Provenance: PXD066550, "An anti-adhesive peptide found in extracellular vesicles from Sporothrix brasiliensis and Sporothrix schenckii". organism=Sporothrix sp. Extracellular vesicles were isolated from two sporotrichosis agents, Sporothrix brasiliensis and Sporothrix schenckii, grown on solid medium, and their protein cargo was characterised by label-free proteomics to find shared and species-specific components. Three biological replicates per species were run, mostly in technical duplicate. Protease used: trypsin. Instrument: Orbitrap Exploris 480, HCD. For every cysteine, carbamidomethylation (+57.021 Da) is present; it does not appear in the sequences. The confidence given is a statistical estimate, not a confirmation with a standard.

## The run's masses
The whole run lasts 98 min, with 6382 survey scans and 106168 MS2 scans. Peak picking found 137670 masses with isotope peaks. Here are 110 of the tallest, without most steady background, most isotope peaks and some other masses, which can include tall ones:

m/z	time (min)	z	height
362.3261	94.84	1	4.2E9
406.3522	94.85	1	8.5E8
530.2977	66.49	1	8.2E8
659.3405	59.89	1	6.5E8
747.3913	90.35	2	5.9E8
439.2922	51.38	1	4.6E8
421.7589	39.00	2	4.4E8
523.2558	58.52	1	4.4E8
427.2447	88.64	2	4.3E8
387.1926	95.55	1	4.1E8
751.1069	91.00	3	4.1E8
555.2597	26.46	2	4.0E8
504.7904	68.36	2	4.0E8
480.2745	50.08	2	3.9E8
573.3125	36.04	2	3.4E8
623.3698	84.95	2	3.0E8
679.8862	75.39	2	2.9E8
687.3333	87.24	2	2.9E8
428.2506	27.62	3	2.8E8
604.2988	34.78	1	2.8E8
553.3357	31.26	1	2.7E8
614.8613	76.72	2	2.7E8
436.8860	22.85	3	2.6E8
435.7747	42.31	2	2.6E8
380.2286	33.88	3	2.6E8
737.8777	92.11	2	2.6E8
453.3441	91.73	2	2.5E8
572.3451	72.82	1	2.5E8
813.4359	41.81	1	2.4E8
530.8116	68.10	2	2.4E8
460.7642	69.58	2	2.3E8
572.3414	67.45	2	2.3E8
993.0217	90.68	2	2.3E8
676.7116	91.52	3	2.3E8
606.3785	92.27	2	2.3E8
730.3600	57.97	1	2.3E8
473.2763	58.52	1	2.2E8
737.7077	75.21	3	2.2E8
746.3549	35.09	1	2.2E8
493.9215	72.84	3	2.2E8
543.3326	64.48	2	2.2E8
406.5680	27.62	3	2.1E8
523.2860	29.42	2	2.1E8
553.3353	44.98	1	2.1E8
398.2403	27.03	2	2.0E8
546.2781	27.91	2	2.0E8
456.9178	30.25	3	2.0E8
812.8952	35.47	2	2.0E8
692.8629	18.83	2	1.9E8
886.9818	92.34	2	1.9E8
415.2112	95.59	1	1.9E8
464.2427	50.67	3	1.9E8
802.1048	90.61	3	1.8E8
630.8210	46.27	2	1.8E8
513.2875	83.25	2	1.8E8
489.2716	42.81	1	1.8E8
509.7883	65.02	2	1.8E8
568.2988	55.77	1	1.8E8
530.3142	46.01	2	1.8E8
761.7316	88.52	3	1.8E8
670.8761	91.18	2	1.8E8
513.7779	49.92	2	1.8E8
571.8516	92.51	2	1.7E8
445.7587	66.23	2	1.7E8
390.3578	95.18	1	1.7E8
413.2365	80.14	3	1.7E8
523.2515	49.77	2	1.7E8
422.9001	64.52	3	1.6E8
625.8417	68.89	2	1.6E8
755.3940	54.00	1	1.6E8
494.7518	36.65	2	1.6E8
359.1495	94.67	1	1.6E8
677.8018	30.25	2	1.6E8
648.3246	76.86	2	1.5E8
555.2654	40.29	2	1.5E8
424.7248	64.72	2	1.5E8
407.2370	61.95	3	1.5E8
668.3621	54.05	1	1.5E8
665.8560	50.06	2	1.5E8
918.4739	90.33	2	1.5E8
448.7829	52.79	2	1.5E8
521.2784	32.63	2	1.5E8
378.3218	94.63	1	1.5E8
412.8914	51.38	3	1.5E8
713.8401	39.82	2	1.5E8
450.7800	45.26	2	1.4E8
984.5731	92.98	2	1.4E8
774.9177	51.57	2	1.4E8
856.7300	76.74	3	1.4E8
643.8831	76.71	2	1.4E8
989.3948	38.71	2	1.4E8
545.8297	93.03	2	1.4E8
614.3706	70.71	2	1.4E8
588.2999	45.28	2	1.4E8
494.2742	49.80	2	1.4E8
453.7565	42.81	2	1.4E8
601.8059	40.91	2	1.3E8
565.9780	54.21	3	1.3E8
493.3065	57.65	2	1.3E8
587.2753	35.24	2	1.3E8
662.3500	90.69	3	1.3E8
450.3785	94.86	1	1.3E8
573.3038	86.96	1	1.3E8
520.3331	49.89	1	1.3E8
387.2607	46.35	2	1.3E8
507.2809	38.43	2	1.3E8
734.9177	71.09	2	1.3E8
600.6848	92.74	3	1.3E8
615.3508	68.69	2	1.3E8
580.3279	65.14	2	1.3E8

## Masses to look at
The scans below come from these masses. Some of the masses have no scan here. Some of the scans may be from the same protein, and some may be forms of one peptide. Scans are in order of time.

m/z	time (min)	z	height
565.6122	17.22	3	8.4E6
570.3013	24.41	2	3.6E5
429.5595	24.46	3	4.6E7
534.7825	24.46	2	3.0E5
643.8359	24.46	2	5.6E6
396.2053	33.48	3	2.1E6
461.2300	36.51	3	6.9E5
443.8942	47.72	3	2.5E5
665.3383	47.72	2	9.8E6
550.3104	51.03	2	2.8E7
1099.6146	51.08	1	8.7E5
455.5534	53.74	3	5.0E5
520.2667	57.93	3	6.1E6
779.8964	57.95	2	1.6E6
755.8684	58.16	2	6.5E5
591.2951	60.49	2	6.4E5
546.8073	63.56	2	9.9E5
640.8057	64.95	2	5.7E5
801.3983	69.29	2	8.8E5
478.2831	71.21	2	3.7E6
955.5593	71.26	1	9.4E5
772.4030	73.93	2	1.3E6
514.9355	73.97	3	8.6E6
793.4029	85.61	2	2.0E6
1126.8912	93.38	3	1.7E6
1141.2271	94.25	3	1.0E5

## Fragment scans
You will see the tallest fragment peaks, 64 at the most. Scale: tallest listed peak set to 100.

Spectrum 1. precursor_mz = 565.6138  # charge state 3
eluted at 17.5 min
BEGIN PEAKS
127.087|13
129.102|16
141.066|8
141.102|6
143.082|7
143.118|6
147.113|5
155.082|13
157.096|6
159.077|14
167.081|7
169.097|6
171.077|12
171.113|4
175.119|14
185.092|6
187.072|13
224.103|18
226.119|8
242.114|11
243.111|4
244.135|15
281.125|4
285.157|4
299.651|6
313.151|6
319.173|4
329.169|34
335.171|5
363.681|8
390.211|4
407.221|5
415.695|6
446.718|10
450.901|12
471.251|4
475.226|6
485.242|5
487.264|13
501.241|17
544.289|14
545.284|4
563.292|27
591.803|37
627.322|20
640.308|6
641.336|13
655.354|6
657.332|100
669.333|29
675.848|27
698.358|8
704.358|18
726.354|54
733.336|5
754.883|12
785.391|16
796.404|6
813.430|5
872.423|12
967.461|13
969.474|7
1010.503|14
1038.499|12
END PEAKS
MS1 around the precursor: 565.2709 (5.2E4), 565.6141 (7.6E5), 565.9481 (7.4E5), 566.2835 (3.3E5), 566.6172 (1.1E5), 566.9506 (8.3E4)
Top candidate: no confident match

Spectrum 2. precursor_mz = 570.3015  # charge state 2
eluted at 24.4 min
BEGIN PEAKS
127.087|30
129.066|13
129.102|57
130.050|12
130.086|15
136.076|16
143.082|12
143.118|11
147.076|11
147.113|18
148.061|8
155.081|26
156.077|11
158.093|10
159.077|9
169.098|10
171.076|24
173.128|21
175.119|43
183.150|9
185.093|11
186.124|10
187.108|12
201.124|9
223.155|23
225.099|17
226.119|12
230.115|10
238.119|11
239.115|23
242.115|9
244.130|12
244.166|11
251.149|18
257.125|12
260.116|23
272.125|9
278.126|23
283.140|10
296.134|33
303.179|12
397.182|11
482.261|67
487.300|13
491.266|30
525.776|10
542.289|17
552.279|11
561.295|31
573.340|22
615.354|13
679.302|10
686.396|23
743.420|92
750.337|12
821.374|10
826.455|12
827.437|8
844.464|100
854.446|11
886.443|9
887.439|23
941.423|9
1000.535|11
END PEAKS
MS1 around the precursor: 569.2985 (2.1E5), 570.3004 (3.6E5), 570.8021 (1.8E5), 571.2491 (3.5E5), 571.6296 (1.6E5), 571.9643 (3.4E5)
Top candidate: ASHTGAQAIAGR
How sure: high
From: Small ribosomal subunit protein uS2 (RPS0, A0ABP0ALX4, Sporothrix eucalyptigena)
Peak assignments:
ion	m/z
GA internal	129.066
y(1)-NH3	158.093
b(2)	159.077
y(1)	175.119
SH internal	225.099
TGA internal	230.115
HT internal	239.115
GAQ internal	257.125
b(3)-H2O	278.126
b(3)	296.134
y(3)	303.179
b(4)	397.182
y(10)-H2O++	482.261
y(5)	487.300
y(10)++	491.266
y(11)-H2O++	525.776
parent-H2O++	561.295
y(6)	615.354
y(7)	686.396
y(8)	743.420
y(9)-H2O	826.455
y(9)-NH3	827.437
y(9)	844.464

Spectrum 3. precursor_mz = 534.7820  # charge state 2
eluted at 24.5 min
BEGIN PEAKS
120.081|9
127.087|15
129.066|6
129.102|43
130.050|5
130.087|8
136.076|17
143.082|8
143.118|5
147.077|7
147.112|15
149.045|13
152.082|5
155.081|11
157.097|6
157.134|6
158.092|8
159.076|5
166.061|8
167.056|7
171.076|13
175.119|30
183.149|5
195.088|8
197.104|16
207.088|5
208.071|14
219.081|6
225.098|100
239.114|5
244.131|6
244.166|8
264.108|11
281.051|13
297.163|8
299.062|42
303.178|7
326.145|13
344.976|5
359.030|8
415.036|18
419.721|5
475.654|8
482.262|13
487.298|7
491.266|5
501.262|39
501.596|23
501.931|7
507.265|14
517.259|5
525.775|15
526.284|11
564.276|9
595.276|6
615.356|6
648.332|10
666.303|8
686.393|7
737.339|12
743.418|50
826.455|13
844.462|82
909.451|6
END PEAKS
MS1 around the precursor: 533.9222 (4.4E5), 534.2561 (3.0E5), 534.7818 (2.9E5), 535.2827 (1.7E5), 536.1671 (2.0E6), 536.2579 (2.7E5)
Against scan 2, the neutral mass is about 71.04 Da lighter. Shared peaks include scan 2's y(1), y(3), y(5), y(6), y(7), y(8), y(9) and y(10)++. Shifted by that mass: that scan's b(3) to 225.098 (b(2) here), b(4) to 326.145 (b(3) here).
Top candidate: SHTGAQAIAGR
How sure: high
From: Small ribosomal subunit protein uS2 (RPS0, A0ABP0ALX4, Sporothrix eucalyptigena)
Peak assignments:
ion	m/z
GA internal	129.066
y(1)-NH3	158.092
TG internal	159.076
y(1)	175.119
a(2)	197.104
b(2)-H2O	207.088
b(2)	225.098
HT internal	239.114
y(3)	303.178
b(3)	326.145
y(10)-H2O++	482.262
y(5)	487.298
y(10)++	491.266
parent-H2O++	525.775
y(6)	615.356
y(7)	686.393
y(8)	743.418
y(9)-H2O	826.455
y(9)	844.462

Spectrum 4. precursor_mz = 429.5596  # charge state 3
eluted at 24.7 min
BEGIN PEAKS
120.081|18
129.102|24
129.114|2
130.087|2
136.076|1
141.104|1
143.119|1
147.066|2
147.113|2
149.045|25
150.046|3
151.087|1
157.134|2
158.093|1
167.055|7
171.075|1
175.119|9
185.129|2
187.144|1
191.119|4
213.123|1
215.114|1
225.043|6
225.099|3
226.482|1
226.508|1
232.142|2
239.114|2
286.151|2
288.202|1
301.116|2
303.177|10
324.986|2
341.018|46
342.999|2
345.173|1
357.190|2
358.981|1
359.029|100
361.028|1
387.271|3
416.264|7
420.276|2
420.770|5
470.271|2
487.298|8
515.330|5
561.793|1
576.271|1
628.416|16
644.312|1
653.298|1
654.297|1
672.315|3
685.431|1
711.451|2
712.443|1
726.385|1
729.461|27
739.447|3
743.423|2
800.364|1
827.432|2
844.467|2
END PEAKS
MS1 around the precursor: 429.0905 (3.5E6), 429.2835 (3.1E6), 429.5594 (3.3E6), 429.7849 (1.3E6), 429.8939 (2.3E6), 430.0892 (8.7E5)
Against scan 2, this peptide measures about 147.07 Da heavier. Shared peaks include scan 2's y(1), y(3), y(5), y(8) and y(9).
Top candidate: FASHTGAQAIAGR
How sure: high
From: Small ribosomal subunit protein uS2 (RPS0, A0ABP0ALX4, Sporothrix eucalyptigena)
Peak assignments:
ion	m/z
imm. F	120.081
imm. R	129.114
y(1)-NH3	158.093
y(1)	175.119
a(2)	191.119
y(2)-NH3	215.114
y(2)	232.142
y(3)-NH3	286.151
y(3)	303.177
y(4)	416.264
y(5)-NH3	470.271
y(5)	487.298
y(12)-NH3++	561.793
b(7)-H2O	654.297
b(7)	672.315
y(8)-NH3	726.385
y(8)	743.423
b(8)	800.364
y(9)-NH3	827.432
y(9)	844.467

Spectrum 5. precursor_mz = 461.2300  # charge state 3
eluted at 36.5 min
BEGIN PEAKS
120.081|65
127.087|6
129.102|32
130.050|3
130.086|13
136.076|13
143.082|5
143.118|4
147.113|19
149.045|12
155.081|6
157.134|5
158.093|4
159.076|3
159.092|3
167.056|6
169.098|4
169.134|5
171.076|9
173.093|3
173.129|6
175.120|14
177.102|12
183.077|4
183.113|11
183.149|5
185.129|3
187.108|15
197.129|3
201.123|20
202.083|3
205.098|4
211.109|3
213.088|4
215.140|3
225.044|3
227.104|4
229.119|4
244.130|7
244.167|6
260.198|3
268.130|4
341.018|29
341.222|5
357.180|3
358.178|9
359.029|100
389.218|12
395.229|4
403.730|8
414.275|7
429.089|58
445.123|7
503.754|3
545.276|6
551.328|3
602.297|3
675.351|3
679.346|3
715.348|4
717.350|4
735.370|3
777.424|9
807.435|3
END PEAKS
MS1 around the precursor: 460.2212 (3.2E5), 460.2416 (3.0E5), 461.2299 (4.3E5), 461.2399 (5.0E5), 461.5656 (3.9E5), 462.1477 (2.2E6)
Top candidate: EVFGGDPEHPAVK
How sure: high
From: Sulfate adenylyltransferase (MET3, A0ABP0B8M6, Sporothrix eucalyptigena)
Peak assignments:
ion	m/z
imm. F	120.081
y(1)-H2O	129.102
y(1)-NH3	130.086
y(1)	147.113
a(2)	201.123
b(2)-H2O	211.109
b(2)	229.119
b(3)-H2O	358.178
y(7)++	389.218
y(4)	414.275
y(10)++	503.754
y(5)	551.328
y(7)	777.424

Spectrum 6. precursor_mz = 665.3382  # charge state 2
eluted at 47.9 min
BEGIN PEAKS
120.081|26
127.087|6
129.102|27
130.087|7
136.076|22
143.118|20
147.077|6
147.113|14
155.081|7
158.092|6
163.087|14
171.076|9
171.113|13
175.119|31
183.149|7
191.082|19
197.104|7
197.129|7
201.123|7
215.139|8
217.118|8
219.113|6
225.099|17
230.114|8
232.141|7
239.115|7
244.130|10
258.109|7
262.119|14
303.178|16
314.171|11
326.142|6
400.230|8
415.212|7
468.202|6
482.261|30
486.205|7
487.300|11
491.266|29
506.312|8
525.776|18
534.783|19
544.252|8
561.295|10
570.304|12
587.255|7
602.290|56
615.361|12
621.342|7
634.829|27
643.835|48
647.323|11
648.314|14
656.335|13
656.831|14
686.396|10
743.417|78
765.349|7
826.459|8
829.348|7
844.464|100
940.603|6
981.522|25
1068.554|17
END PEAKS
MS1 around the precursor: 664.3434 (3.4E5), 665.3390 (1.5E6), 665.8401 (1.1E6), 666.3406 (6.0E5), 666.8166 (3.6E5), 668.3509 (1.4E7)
Relative to scan 4, this peptide measures about 43.00 Da heavier. The peaks in common include that scan's y(1), y(2), y(3), y(5), y(8) and y(9).
Top candidate: [Carbamyl]-FASHTGAQAIAGR
How sure: fairly high
From: Small ribosomal subunit protein uS2 (RPS0, A0ABP0ALX4, Sporothrix eucalyptigena)
Peak assignments:
ion	m/z
imm. F	120.081
y(1)-NH3	158.092
a(1)	163.087
y(1)	175.119
b(1)	191.082
SH-CO internal	197.104
SH internal	225.099
TGA internal	230.114
y(2)	232.141
HT internal	239.115
b(2)	262.119
y(3)	303.178
b(4)-H2O	468.202
y(10)-H2O++	482.261
b(4)	486.205
y(5)	487.300
y(10)++	491.266
y(11)-H2O++	525.776
y(11)++	534.783
y(12)-H2O++	561.295
y(12)++	570.304
b(5)	587.255
y(6)	615.361
parent-H2O++	656.335
parent-NH3++	656.831
y(7)	686.396
y(8)	743.417
y(9)-H2O	826.459
y(9)	844.464
y(10)	981.522
y(11)	1068.554

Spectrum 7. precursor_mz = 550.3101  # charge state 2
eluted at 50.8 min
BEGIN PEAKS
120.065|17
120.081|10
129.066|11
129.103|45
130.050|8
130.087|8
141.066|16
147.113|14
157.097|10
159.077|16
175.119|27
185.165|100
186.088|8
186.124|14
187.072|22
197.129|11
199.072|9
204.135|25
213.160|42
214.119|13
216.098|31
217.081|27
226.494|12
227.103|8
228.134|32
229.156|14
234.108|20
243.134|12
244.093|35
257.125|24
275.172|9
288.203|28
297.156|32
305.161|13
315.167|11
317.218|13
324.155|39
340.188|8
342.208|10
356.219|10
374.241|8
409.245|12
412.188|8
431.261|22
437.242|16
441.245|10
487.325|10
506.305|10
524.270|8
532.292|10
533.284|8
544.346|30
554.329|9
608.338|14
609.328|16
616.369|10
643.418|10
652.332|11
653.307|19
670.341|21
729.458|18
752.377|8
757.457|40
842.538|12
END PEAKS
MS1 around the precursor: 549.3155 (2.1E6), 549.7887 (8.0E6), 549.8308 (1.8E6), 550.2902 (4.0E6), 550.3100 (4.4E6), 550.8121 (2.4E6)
Top candidate: ADGVNVINIGK
How sure: high
From: Small ribosomal subunit protein uS2 (RPS0, A0ABP0ALX4, Sporothrix eucalyptigena)
Peak assignments:
ion	m/z
y(1)-H2O	129.103
y(1)-NH3	130.087
y(1)	147.113
a(2)	159.077
y(2)-H2O	186.124
b(2)	187.072
y(2)	204.135
a(3)	216.098
b(3)	244.093
y(3)	317.218
y(4)	431.261
NVIN internal	441.245
y(5)	544.346
y(6)	643.418
b(7)-NH3	652.332
y(7)	757.457

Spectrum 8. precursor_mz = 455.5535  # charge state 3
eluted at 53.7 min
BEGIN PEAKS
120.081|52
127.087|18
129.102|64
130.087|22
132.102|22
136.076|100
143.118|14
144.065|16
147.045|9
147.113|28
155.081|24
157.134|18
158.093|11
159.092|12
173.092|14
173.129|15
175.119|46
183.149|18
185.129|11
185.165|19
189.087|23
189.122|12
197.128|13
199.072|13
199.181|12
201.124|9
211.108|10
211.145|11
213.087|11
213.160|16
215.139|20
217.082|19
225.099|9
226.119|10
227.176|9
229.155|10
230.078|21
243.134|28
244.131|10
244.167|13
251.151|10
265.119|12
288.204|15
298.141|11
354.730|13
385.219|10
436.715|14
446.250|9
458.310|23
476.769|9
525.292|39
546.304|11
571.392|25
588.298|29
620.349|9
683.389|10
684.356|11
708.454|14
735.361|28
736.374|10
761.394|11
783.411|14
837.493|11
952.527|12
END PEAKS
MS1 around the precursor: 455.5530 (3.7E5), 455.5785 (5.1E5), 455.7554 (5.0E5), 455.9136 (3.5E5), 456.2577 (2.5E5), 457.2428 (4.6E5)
Top candidate: YELSHFGVCPR
How sure: fairly high
From: Casein kinase II subunit beta (CKB1, A0ABP0BLL2, Sporothrix eucalyptigena)
Peak assignments:
ion	m/z
imm. F	120.081
imm. Y	136.076
y(1)-NH3	158.093
y(1)	175.119
a(2)	265.119
y(7)++	436.715
y(5)	588.298
y(6)	735.361
Another precursor seems to contribute: DTVPDEHLAVLR, 3+, precursor 455.58. Ions: b(2) 217.082, y(2) 288.204, y(4) 458.310, y(5) 571.392, y(6) 708.454, y(7) 837.493, y(8) 952.527

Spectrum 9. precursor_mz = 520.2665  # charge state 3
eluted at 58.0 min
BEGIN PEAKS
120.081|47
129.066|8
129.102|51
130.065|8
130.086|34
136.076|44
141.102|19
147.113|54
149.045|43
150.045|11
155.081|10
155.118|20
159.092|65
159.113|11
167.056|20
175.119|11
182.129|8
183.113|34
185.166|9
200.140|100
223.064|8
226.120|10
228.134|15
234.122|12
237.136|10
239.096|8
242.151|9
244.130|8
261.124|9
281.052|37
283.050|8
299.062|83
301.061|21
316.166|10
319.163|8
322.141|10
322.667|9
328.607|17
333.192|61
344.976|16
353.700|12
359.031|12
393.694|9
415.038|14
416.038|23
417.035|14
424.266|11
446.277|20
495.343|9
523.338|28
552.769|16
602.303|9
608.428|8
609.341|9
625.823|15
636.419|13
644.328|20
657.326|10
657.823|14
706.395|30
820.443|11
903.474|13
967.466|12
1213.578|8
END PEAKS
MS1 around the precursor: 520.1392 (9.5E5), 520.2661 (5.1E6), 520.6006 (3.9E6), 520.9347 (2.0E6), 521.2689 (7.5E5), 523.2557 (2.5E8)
Top candidate: NLQVHM[Oxidation]NPYLWK
How sure: high
From: Small ribosomal subunit protein uS2 (RPS0, A0ABP0ALX4, Sporothrix eucalyptigena)
Peak assignments:
ion	m/z
y(1)-H2O	129.102
y(1)-NH3	130.086
imm. Y	136.076
y(1)	147.113
imm. W	159.092
a(2)	200.140
b(2)	228.134
y(2)-NH3	316.166
y(2)	333.192
y(5)++	353.700
y(3)	446.277
y(8)++	552.769
y(9)++	602.303
y(4)	609.341
y(10)-NH3++	657.823
y(5)	706.395
y(6)	820.443
y(7)-CH4SO	903.474
y(7)	967.466

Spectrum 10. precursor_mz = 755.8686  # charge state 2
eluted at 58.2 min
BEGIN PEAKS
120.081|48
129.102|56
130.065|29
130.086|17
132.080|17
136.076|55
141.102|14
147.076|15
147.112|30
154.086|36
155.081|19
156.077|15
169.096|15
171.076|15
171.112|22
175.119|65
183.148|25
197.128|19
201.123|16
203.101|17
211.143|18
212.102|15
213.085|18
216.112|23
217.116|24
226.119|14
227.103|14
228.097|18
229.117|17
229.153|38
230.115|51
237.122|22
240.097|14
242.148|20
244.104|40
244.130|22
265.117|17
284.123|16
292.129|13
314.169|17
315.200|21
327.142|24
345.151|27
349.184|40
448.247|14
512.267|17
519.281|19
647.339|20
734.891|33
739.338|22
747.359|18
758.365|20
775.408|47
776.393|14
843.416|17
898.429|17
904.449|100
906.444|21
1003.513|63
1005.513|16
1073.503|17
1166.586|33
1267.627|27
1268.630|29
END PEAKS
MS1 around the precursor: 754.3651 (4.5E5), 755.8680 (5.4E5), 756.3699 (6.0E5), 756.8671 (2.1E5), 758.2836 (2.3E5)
Top candidate: GWTYVEQQAVSSR
How sure: high
From: Oxidoreductase AflY (SEUCBS140593_009538, A0ABP0CVM7, Sporothrix eucalyptigena)
Peak assignments:
ion	m/z
imm. Y	136.076
y(1)	175.119
a(2)	216.112
b(2)	244.104
b(3)-H2O	327.142
b(3)	345.151
y(3)	349.184
y(4)	448.247
y(5)	519.281
y(6)	647.339
parent-NH3++	747.359
y(7)-NH3	758.365
y(7)	775.408
y(8)	904.449
y(9)	1003.513
y(10)	1166.586
y(11)	1267.627
y(11) iso1	1268.630

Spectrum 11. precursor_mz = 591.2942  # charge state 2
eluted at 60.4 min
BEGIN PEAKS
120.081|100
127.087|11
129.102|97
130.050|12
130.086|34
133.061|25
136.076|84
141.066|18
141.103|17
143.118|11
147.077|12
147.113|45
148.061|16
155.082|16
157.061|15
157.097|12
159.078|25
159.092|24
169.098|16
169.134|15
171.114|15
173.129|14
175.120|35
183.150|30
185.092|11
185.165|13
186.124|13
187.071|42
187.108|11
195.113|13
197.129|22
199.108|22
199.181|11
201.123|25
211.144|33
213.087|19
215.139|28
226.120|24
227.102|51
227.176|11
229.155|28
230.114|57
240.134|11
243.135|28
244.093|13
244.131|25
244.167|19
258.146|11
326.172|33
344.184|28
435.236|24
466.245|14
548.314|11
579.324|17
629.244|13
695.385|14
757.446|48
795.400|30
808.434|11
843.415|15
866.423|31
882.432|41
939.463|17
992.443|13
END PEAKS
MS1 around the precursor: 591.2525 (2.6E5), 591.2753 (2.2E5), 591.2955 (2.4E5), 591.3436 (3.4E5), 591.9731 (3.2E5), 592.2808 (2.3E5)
Top candidate: GELSSELGFSR
How sure: high
From: Sulfate adenylyltransferase (MET3, A0ABP0B8M6, Sporothrix eucalyptigena)
Peak assignments:
ion	m/z
imm. F	120.081
a(2)	159.078
y(1)	175.120
b(2)	187.071
y(4)	466.245
y(5)	579.324
y(7)	795.400
y(8)	882.432

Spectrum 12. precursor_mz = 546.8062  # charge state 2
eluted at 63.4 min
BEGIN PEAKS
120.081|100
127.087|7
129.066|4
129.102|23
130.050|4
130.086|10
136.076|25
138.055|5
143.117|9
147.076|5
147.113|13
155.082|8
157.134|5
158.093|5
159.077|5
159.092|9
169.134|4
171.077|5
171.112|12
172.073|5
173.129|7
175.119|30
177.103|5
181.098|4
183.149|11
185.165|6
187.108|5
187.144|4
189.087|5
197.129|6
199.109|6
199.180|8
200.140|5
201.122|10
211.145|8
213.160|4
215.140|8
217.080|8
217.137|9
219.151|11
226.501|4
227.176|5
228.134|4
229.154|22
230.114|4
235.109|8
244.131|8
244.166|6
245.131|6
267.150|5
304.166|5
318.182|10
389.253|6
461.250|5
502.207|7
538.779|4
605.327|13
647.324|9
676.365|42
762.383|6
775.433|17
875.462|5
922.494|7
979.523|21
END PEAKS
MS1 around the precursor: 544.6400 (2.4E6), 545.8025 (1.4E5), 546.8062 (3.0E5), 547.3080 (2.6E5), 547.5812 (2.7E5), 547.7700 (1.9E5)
Top candidate: IGFVASELTR
How sure: high
From: Sulfate adenylyltransferase (MET3, A0ABP0B8M6, Sporothrix eucalyptigena)
Peak assignments:
ion	m/z
imm. F	120.081
a(2)	143.117
y(1)-NH3	158.093
AS internal	159.077
b(2)	171.112
y(1)	175.119
LT-CO internal	187.144
LT-H2O internal	197.129
LT internal	215.140
GFV internal	304.166
b(3)	318.182
y(3)	389.253
y(5)	605.327
y(6)	676.365
y(7)	775.433
y(8)	922.494
y(9)	979.523

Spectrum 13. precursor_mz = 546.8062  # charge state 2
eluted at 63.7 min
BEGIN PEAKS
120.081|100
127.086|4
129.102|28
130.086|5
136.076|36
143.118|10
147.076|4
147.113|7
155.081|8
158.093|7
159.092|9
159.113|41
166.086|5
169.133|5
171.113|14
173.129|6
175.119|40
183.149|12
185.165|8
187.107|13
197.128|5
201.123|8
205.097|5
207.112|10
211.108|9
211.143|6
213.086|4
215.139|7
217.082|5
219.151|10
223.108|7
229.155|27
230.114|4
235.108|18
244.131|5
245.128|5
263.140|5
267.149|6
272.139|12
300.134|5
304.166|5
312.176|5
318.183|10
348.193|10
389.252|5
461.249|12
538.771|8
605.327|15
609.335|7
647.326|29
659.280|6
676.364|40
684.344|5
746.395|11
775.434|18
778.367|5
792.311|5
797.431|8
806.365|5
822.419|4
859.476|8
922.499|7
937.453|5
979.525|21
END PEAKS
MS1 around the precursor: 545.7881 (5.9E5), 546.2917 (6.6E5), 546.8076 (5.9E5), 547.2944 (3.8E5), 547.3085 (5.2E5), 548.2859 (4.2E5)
Same precursor as scan 12 and at about the same time. Recurring here: that scan's b(3), y(1), y(3), y(5), y(6), y(7), y(8) and y(9).
Top candidate: IGFVASELTR
How sure: high
From: Sulfate adenylyltransferase (MET3, A0ABP0B8M6, Sporothrix eucalyptigena)
Peak assignments:
ion	m/z
imm. F	120.081
a(2)	143.118
y(1)-NH3	158.093
b(2)	171.113
y(1)	175.119
GFV internal	304.166
b(3)	318.183
y(3)	389.252
y(5)	605.327
y(6)	676.364
y(7)	775.434
y(8)	922.499
y(9)	979.525

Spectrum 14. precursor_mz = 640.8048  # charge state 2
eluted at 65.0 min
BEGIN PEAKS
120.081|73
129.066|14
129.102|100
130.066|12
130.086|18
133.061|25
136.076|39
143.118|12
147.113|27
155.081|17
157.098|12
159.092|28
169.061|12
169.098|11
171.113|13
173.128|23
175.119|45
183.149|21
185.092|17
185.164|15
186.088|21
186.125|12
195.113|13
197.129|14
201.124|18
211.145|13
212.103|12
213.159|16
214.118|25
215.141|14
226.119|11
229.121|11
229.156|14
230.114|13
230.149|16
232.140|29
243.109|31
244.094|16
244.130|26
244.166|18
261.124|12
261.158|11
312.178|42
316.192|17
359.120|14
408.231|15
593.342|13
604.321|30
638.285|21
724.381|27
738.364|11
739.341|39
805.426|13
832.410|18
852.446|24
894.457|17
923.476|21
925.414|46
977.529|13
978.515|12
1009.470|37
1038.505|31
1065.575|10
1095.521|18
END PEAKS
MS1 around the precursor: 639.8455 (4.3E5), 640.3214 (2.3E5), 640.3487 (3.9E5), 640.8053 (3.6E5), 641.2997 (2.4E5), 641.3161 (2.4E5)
Top candidate: GQGLWTGSFDGR
How sure: fairly high
From: WD40 repeat-like protein (AIP1, A0ABP0ARY2, Sporothrix eucalyptigena)
Peak assignments:
ion	m/z
imm. F	120.081
imm. W	159.092
b(2)-NH3	169.061
y(1)	175.119
b(2)	186.088
y(2)	232.140
b(3)	243.109
y(6)	638.285
y(7)	739.341
y(8)	925.414
y(9)	1038.505
y(10)	1095.521

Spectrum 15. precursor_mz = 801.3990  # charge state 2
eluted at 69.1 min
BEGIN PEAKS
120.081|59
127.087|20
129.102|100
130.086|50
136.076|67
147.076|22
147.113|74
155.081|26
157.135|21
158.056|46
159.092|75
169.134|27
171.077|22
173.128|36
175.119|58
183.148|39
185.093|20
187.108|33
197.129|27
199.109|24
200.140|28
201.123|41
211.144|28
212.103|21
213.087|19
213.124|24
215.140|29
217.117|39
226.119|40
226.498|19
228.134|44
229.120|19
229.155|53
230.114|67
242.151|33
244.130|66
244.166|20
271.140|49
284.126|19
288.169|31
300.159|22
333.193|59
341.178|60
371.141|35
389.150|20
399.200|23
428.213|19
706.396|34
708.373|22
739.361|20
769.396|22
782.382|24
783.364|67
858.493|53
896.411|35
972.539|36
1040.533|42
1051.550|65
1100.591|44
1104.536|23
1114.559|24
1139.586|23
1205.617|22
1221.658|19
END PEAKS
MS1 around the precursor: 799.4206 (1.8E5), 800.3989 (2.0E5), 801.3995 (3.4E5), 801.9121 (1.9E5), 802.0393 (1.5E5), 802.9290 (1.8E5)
Against scan 9, this peptide measures about 43.01 Da heavier. Recurring here: that scan's y(1), y(2) and y(5). Moved by the same mass: scan 9's b(2) to 271.140.
Top candidate: [Carbamyl]-NLQVHM[Oxidation]NPYLWK
How sure: fairly high
From: Small ribosomal subunit protein uS2 (RPS0, A0ABP0ALX4, Sporothrix eucalyptigena)
Peak assignments:
ion	m/z
y(1)-H2O	129.102
y(1)-NH3	130.086
imm. Y	136.076
y(1)	147.113
b(1)	158.056
imm. W	159.092
b(2)	271.140
y(2)	333.193
b(3)	399.200
y(5)	706.396
b(7)	896.411
y(8)-CH4SO	1040.533
y(8)	1104.536
b(10)-CH4SO	1205.617

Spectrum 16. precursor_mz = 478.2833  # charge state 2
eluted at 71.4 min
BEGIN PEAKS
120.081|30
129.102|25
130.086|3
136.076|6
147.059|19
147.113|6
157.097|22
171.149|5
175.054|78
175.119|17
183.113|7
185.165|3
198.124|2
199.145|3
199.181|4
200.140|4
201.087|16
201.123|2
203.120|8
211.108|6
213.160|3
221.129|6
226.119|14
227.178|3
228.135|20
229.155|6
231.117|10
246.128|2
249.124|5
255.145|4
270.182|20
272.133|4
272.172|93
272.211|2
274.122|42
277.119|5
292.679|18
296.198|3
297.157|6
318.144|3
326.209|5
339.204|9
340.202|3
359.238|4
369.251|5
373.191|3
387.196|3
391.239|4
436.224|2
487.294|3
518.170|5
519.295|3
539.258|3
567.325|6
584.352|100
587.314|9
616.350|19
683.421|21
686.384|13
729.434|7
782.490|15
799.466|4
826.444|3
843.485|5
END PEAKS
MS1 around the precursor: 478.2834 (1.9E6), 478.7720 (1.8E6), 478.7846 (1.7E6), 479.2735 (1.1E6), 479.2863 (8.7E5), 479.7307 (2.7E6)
Top candidate: [Carbamyl]-LIVVTDPR
How sure: fairly high
From: Small ribosomal subunit protein uS2 (RPS0, A0ABP0ALX4, Sporothrix eucalyptigena)
Peak assignments:
ion	m/z
a(1)	129.102
b(1)	157.097
y(1)	175.119
y(2)-NH3	255.145
b(2)	270.182
y(2)	272.172
b(3)	369.251
y(3)	387.196
y(5)	587.314
y(6)	686.384
y(7)	799.466

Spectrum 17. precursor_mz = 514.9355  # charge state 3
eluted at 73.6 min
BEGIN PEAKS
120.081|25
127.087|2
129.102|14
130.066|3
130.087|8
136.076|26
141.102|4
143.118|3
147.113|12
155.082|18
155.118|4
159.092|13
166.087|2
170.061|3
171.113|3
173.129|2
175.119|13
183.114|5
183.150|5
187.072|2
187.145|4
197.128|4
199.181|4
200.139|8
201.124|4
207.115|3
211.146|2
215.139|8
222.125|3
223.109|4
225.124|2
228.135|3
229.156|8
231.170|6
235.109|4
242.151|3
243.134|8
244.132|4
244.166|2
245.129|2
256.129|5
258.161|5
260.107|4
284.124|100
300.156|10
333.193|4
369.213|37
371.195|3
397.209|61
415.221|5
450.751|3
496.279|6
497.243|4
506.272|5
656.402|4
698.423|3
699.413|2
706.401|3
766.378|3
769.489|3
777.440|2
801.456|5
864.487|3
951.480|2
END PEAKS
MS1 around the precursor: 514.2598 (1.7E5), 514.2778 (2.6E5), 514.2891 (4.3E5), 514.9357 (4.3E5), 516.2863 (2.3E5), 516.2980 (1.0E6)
Against scan 9, this peptide measures about 15.99 Da lighter. Shared peaks include scan 9's b(2), y(1) and y(2). Moved by the same mass: that scan's y(7) to 951.480.
Top candidate: NLQVHMNPYLWK
How sure: fairly high
From: Small ribosomal subunit protein uS2 (RPS0, A0ABP0ALX4, Sporothrix eucalyptigena)
Peak assignments:
ion	m/z
y(1)-H2O	129.102
y(1)-NH3	130.087
imm. Y	136.076
y(1)	147.113
imm. W	159.092
a(2)	200.139
b(2)	228.135
y(2)	333.193
y(7)	951.480

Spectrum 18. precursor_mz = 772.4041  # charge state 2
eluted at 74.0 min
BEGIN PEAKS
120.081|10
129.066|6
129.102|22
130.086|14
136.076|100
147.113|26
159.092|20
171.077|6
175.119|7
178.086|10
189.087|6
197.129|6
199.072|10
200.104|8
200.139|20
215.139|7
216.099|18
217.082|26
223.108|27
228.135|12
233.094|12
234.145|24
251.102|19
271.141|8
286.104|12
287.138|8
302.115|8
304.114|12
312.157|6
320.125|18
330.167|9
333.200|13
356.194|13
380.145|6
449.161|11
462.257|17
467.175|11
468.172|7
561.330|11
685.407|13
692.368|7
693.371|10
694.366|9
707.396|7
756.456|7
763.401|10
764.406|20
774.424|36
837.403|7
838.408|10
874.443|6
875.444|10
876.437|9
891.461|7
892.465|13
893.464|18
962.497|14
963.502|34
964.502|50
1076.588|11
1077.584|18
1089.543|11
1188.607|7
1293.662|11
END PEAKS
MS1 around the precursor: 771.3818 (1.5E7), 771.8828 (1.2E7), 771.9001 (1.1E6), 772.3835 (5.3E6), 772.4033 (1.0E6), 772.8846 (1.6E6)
Top candidate: NLQVHMNPYLWK at M+1
How sure: low
From: Small ribosomal subunit protein uS2 (RPS0, A0ABP0ALX4, Sporothrix eucalyptigena), if the peptide is right
Peak assignments:
ion	m/z
y(1)-H2O	129.102
y(1)-NH3	130.086
imm. Y	136.076
y(1)	147.113
imm. W	159.092
a(2)	200.139
b(2)	228.135
b(3)	356.194
b(7)	837.403
b(7) iso1	838.408

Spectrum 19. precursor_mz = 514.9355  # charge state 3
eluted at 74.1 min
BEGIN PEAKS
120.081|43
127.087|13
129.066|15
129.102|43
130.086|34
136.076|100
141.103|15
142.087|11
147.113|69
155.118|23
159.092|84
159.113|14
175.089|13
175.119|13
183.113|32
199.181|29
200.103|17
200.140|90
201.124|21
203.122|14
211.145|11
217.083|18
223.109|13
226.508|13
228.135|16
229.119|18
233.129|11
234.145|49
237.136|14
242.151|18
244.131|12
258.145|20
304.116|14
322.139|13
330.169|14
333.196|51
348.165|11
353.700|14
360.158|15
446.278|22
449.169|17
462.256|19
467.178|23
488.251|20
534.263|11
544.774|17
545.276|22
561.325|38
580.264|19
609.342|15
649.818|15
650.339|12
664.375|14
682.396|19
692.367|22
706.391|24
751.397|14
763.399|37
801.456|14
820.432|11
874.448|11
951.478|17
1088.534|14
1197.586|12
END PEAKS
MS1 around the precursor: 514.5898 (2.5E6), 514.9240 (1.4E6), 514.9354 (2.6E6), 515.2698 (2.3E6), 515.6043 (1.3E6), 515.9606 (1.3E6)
Same precursor as scan 17. Recurring here: scan 17's b(2), y(1), y(2) and y(7).
Top candidate: NLQVHMNPYLWK
How sure: high
From: Small ribosomal subunit protein uS2 (RPS0, A0ABP0ALX4, Sporothrix eucalyptigena)
Peak assignments:
ion	m/z
y(1)-H2O	129.102
y(1)-NH3	130.086
imm. Y	136.076
y(1)	147.113
imm. W	159.092
a(2)	200.140
b(2)	228.135
y(2)	333.196
y(5)++	353.700
y(3)	446.278
NPYL internal	488.251
y(8)++	544.774
y(8)++ iso1	545.276
y(4)	609.342
y(10)-NH3++	649.818
y(5)	706.391
y(6)	820.432
y(7)	951.478
y(8)	1088.534

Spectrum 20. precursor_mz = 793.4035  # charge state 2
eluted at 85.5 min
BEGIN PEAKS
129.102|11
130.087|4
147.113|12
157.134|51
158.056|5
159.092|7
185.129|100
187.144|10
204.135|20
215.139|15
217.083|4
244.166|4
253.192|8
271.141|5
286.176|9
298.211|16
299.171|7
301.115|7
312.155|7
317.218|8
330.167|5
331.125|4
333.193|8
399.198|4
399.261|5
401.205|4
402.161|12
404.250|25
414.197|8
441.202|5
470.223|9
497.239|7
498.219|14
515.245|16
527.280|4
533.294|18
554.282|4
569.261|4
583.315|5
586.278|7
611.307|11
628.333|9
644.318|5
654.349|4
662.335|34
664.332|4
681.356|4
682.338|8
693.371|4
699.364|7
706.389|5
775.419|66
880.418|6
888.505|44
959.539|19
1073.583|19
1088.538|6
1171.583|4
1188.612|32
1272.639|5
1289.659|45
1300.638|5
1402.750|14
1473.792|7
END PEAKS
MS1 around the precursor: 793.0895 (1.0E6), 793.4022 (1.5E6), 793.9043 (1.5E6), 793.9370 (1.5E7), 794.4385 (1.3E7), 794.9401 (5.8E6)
Top candidate: [Carbamyl]-NLQVHMNPYLWK
How sure: low
From: Small ribosomal subunit protein uS2 (RPS0, A0ABP0ALX4, Sporothrix eucalyptigena), if the peptide is right
Peak assignments:
ion	m/z
y(1)-H2O	129.102
y(1)-NH3	130.087
y(1)	147.113
b(1)	158.056
imm. W	159.092
b(2)	271.141
y(2)	333.193
b(3)	399.198
y(5)	706.389
b(7)	880.418
y(8)	1088.538

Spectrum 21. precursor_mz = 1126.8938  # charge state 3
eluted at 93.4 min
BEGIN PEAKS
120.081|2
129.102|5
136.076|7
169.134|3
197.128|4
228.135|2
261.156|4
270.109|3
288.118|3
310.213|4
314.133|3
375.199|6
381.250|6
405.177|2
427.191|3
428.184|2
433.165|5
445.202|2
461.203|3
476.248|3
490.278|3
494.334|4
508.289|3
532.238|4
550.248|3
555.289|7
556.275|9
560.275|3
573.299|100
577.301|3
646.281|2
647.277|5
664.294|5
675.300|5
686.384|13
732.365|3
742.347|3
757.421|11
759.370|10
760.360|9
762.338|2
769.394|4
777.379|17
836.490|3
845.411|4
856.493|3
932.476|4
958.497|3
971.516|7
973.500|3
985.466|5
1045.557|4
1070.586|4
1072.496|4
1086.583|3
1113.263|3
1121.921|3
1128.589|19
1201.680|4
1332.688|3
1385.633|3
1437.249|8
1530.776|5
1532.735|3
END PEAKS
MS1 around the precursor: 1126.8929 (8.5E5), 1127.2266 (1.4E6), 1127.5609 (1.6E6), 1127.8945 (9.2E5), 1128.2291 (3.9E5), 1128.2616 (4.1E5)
Top candidate: EASYVNIPVIALCDTDSPTDFVDVAIPTNNK
How sure: fairly high
From: Small ribosomal subunit protein uS2 (RPS0, A0ABP0ALX4, Sporothrix eucalyptigena)
Peak assignments:
ion	m/z
imm. F	120.081
y(1)-H2O	129.102
imm. Y	136.076
PV-CO internal	169.134
PV internal	197.128
NI internal	228.135
y(2)	261.156
b(3)-H2O	270.109
b(3)	288.118
IPV internal	310.213
PTD internal	314.133
y(3)	375.199
PVIA internal	381.250
PTNN internal	427.191
PTDF internal	461.203
y(4)	476.248
PVIAL internal	494.334
b(5)-H2O	532.238
b(5)	550.248
y(5)-H2O	555.289
y(5)-NH3	556.275
PTDFV internal	560.275
y(5)	573.299
b(6)-H2O	646.281
b(6)	664.294
PTDFVD internal	675.300
y(6)	686.384
y(7)	757.421
b(7)-H2O	759.370
b(7)	777.379
y(8)	856.493
y(9)	971.516
b(9)	973.500
y(10)	1070.586
b(10)	1086.583
y(12)	1332.688
y(14)	1530.776

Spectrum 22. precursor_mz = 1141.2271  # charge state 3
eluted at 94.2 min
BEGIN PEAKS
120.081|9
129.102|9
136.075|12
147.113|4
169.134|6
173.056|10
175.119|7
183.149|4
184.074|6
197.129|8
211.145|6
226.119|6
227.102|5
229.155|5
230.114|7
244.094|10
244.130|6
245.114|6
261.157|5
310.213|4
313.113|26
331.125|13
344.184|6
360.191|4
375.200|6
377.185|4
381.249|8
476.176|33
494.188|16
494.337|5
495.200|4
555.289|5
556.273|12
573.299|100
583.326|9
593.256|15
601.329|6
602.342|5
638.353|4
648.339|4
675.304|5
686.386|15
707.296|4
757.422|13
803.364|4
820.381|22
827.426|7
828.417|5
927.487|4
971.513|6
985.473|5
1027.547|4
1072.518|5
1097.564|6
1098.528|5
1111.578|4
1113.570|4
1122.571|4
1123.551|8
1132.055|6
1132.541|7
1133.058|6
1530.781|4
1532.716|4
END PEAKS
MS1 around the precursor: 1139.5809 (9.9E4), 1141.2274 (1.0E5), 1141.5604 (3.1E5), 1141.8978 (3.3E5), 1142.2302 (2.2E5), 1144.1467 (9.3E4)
Compared with scan 21, the neutral mass is about 43.00 Da heavier. The peaks in common include that scan's y(2), y(3), y(5), y(6), y(7), y(9) and y(14). Moved by the same mass: that scan's b(3) to 331.125, b(5) to 593.256, b(6) to 707.296, b(7) to 820.381.
Top candidate: [Carbamyl]-EASYVNIPVIALCDTDSPTDFVDVAIPTNNK
How sure: fairly high
From: Small ribosomal subunit protein uS2 (RPS0, A0ABP0ALX4, Sporothrix eucalyptigena)
Peak assignments:
ion	m/z
imm. F	120.081
y(1)-H2O	129.102
imm. Y	136.075
y(1)	147.113
PV-CO internal	169.134
b(1)	173.056
IP-CO internal	183.149
PV internal	197.129
IP internal	211.145
y(4)-NH3++	230.114
b(2)	244.094
y(2)-NH3	244.130
y(2)	261.157
IPV internal	310.213
b(3)-H2O	313.113
b(3)	331.125
y(3)	375.200
YVN internal	377.185
PVIA internal	381.249
b(4)-H2O	476.176
b(4)	494.188
PVIAL internal	494.337
y(5)-H2O	555.289
y(5)-NH3	556.273
y(5)	573.299
b(5)	593.256
y(6)	686.386
b(6)	707.296
y(7)	757.422
b(7)-NH3	803.364
b(7)	820.381
y(9)	971.513
b(10)-H2O	1111.578
y(14)	1530.781

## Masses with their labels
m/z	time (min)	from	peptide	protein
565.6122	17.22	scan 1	unlabelled	-
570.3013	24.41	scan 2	ASHTGAQAIAGR	RPS0
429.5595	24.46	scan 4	FASHTGAQAIAGR	RPS0
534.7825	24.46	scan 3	SHTGAQAIAGR	RPS0
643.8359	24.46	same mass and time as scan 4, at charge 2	FASHTGAQAIAGR	RPS0
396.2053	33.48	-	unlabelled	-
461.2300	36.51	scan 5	EVFGGDPEHPAVK	MET3
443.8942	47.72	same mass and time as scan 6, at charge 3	[Carbamyl]-FASHTGAQAIAGR	RPS0
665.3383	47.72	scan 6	[Carbamyl]-FASHTGAQAIAGR	RPS0
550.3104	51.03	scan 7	ADGVNVINIGK	RPS0
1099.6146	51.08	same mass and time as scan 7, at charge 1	ADGVNVINIGK	RPS0
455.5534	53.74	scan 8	YELSHFGVCPR	CKB1
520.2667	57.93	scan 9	NLQVHM[Oxidation]NPYLWK	RPS0
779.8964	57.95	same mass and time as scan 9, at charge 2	NLQVHM[Oxidation]NPYLWK	RPS0
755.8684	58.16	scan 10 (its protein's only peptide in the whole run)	GWTYVEQQAVSSR	Oxidoreductase AflY (A0ABP0CVM7) (rests on one peptide)
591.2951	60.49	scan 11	GELSSELGFSR	MET3
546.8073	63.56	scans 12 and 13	IGFVASELTR	MET3
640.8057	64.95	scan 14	GQGLWTGSFDGR	AIP1
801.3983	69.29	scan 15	[Carbamyl]-NLQVHM[Oxidation]NPYLWK	RPS0
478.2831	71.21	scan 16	[Carbamyl]-LIVVTDPR	RPS0
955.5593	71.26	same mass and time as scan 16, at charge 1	[Carbamyl]-LIVVTDPR	RPS0
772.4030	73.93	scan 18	NLQVHMNPYLWK at M+1 (only a guess)	RPS0, if the peptide is right
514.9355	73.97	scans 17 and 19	NLQVHMNPYLWK	RPS0
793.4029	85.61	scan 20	[Carbamyl]-NLQVHMNPYLWK (only a guess)	RPS0, if the peptide is right
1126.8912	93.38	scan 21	EASYVNIPVIALCDTDSPTDFVDVAIPTNNK	RPS0
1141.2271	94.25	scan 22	[Carbamyl]-EASYVNIPVIALCDTDSPTDFVDVAIPTNNK	RPS0

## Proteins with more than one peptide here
- Scans 2, 3, 4, 6, 7, 9, 15, 16, 17, 19, 21 and 22: 7 peptides of Small ribosomal subunit protein uS2 (RPS0, A0ABP0ALX4, Sporothrix eucalyptigena). These scans cover residues 31-42, 45-55, 92-104, 123-130 and 138-168 of its 283 residues. Scans 18 and 20 may belong here too.
- Scans 5, 11, 12 and 13: 3 peptides of Sulfate adenylyltransferase (MET3, A0ABP0B8M6, Sporothrix eucalyptigena). These scans cover residues 133-145, 438-448 and 458-467 of its 573 residues.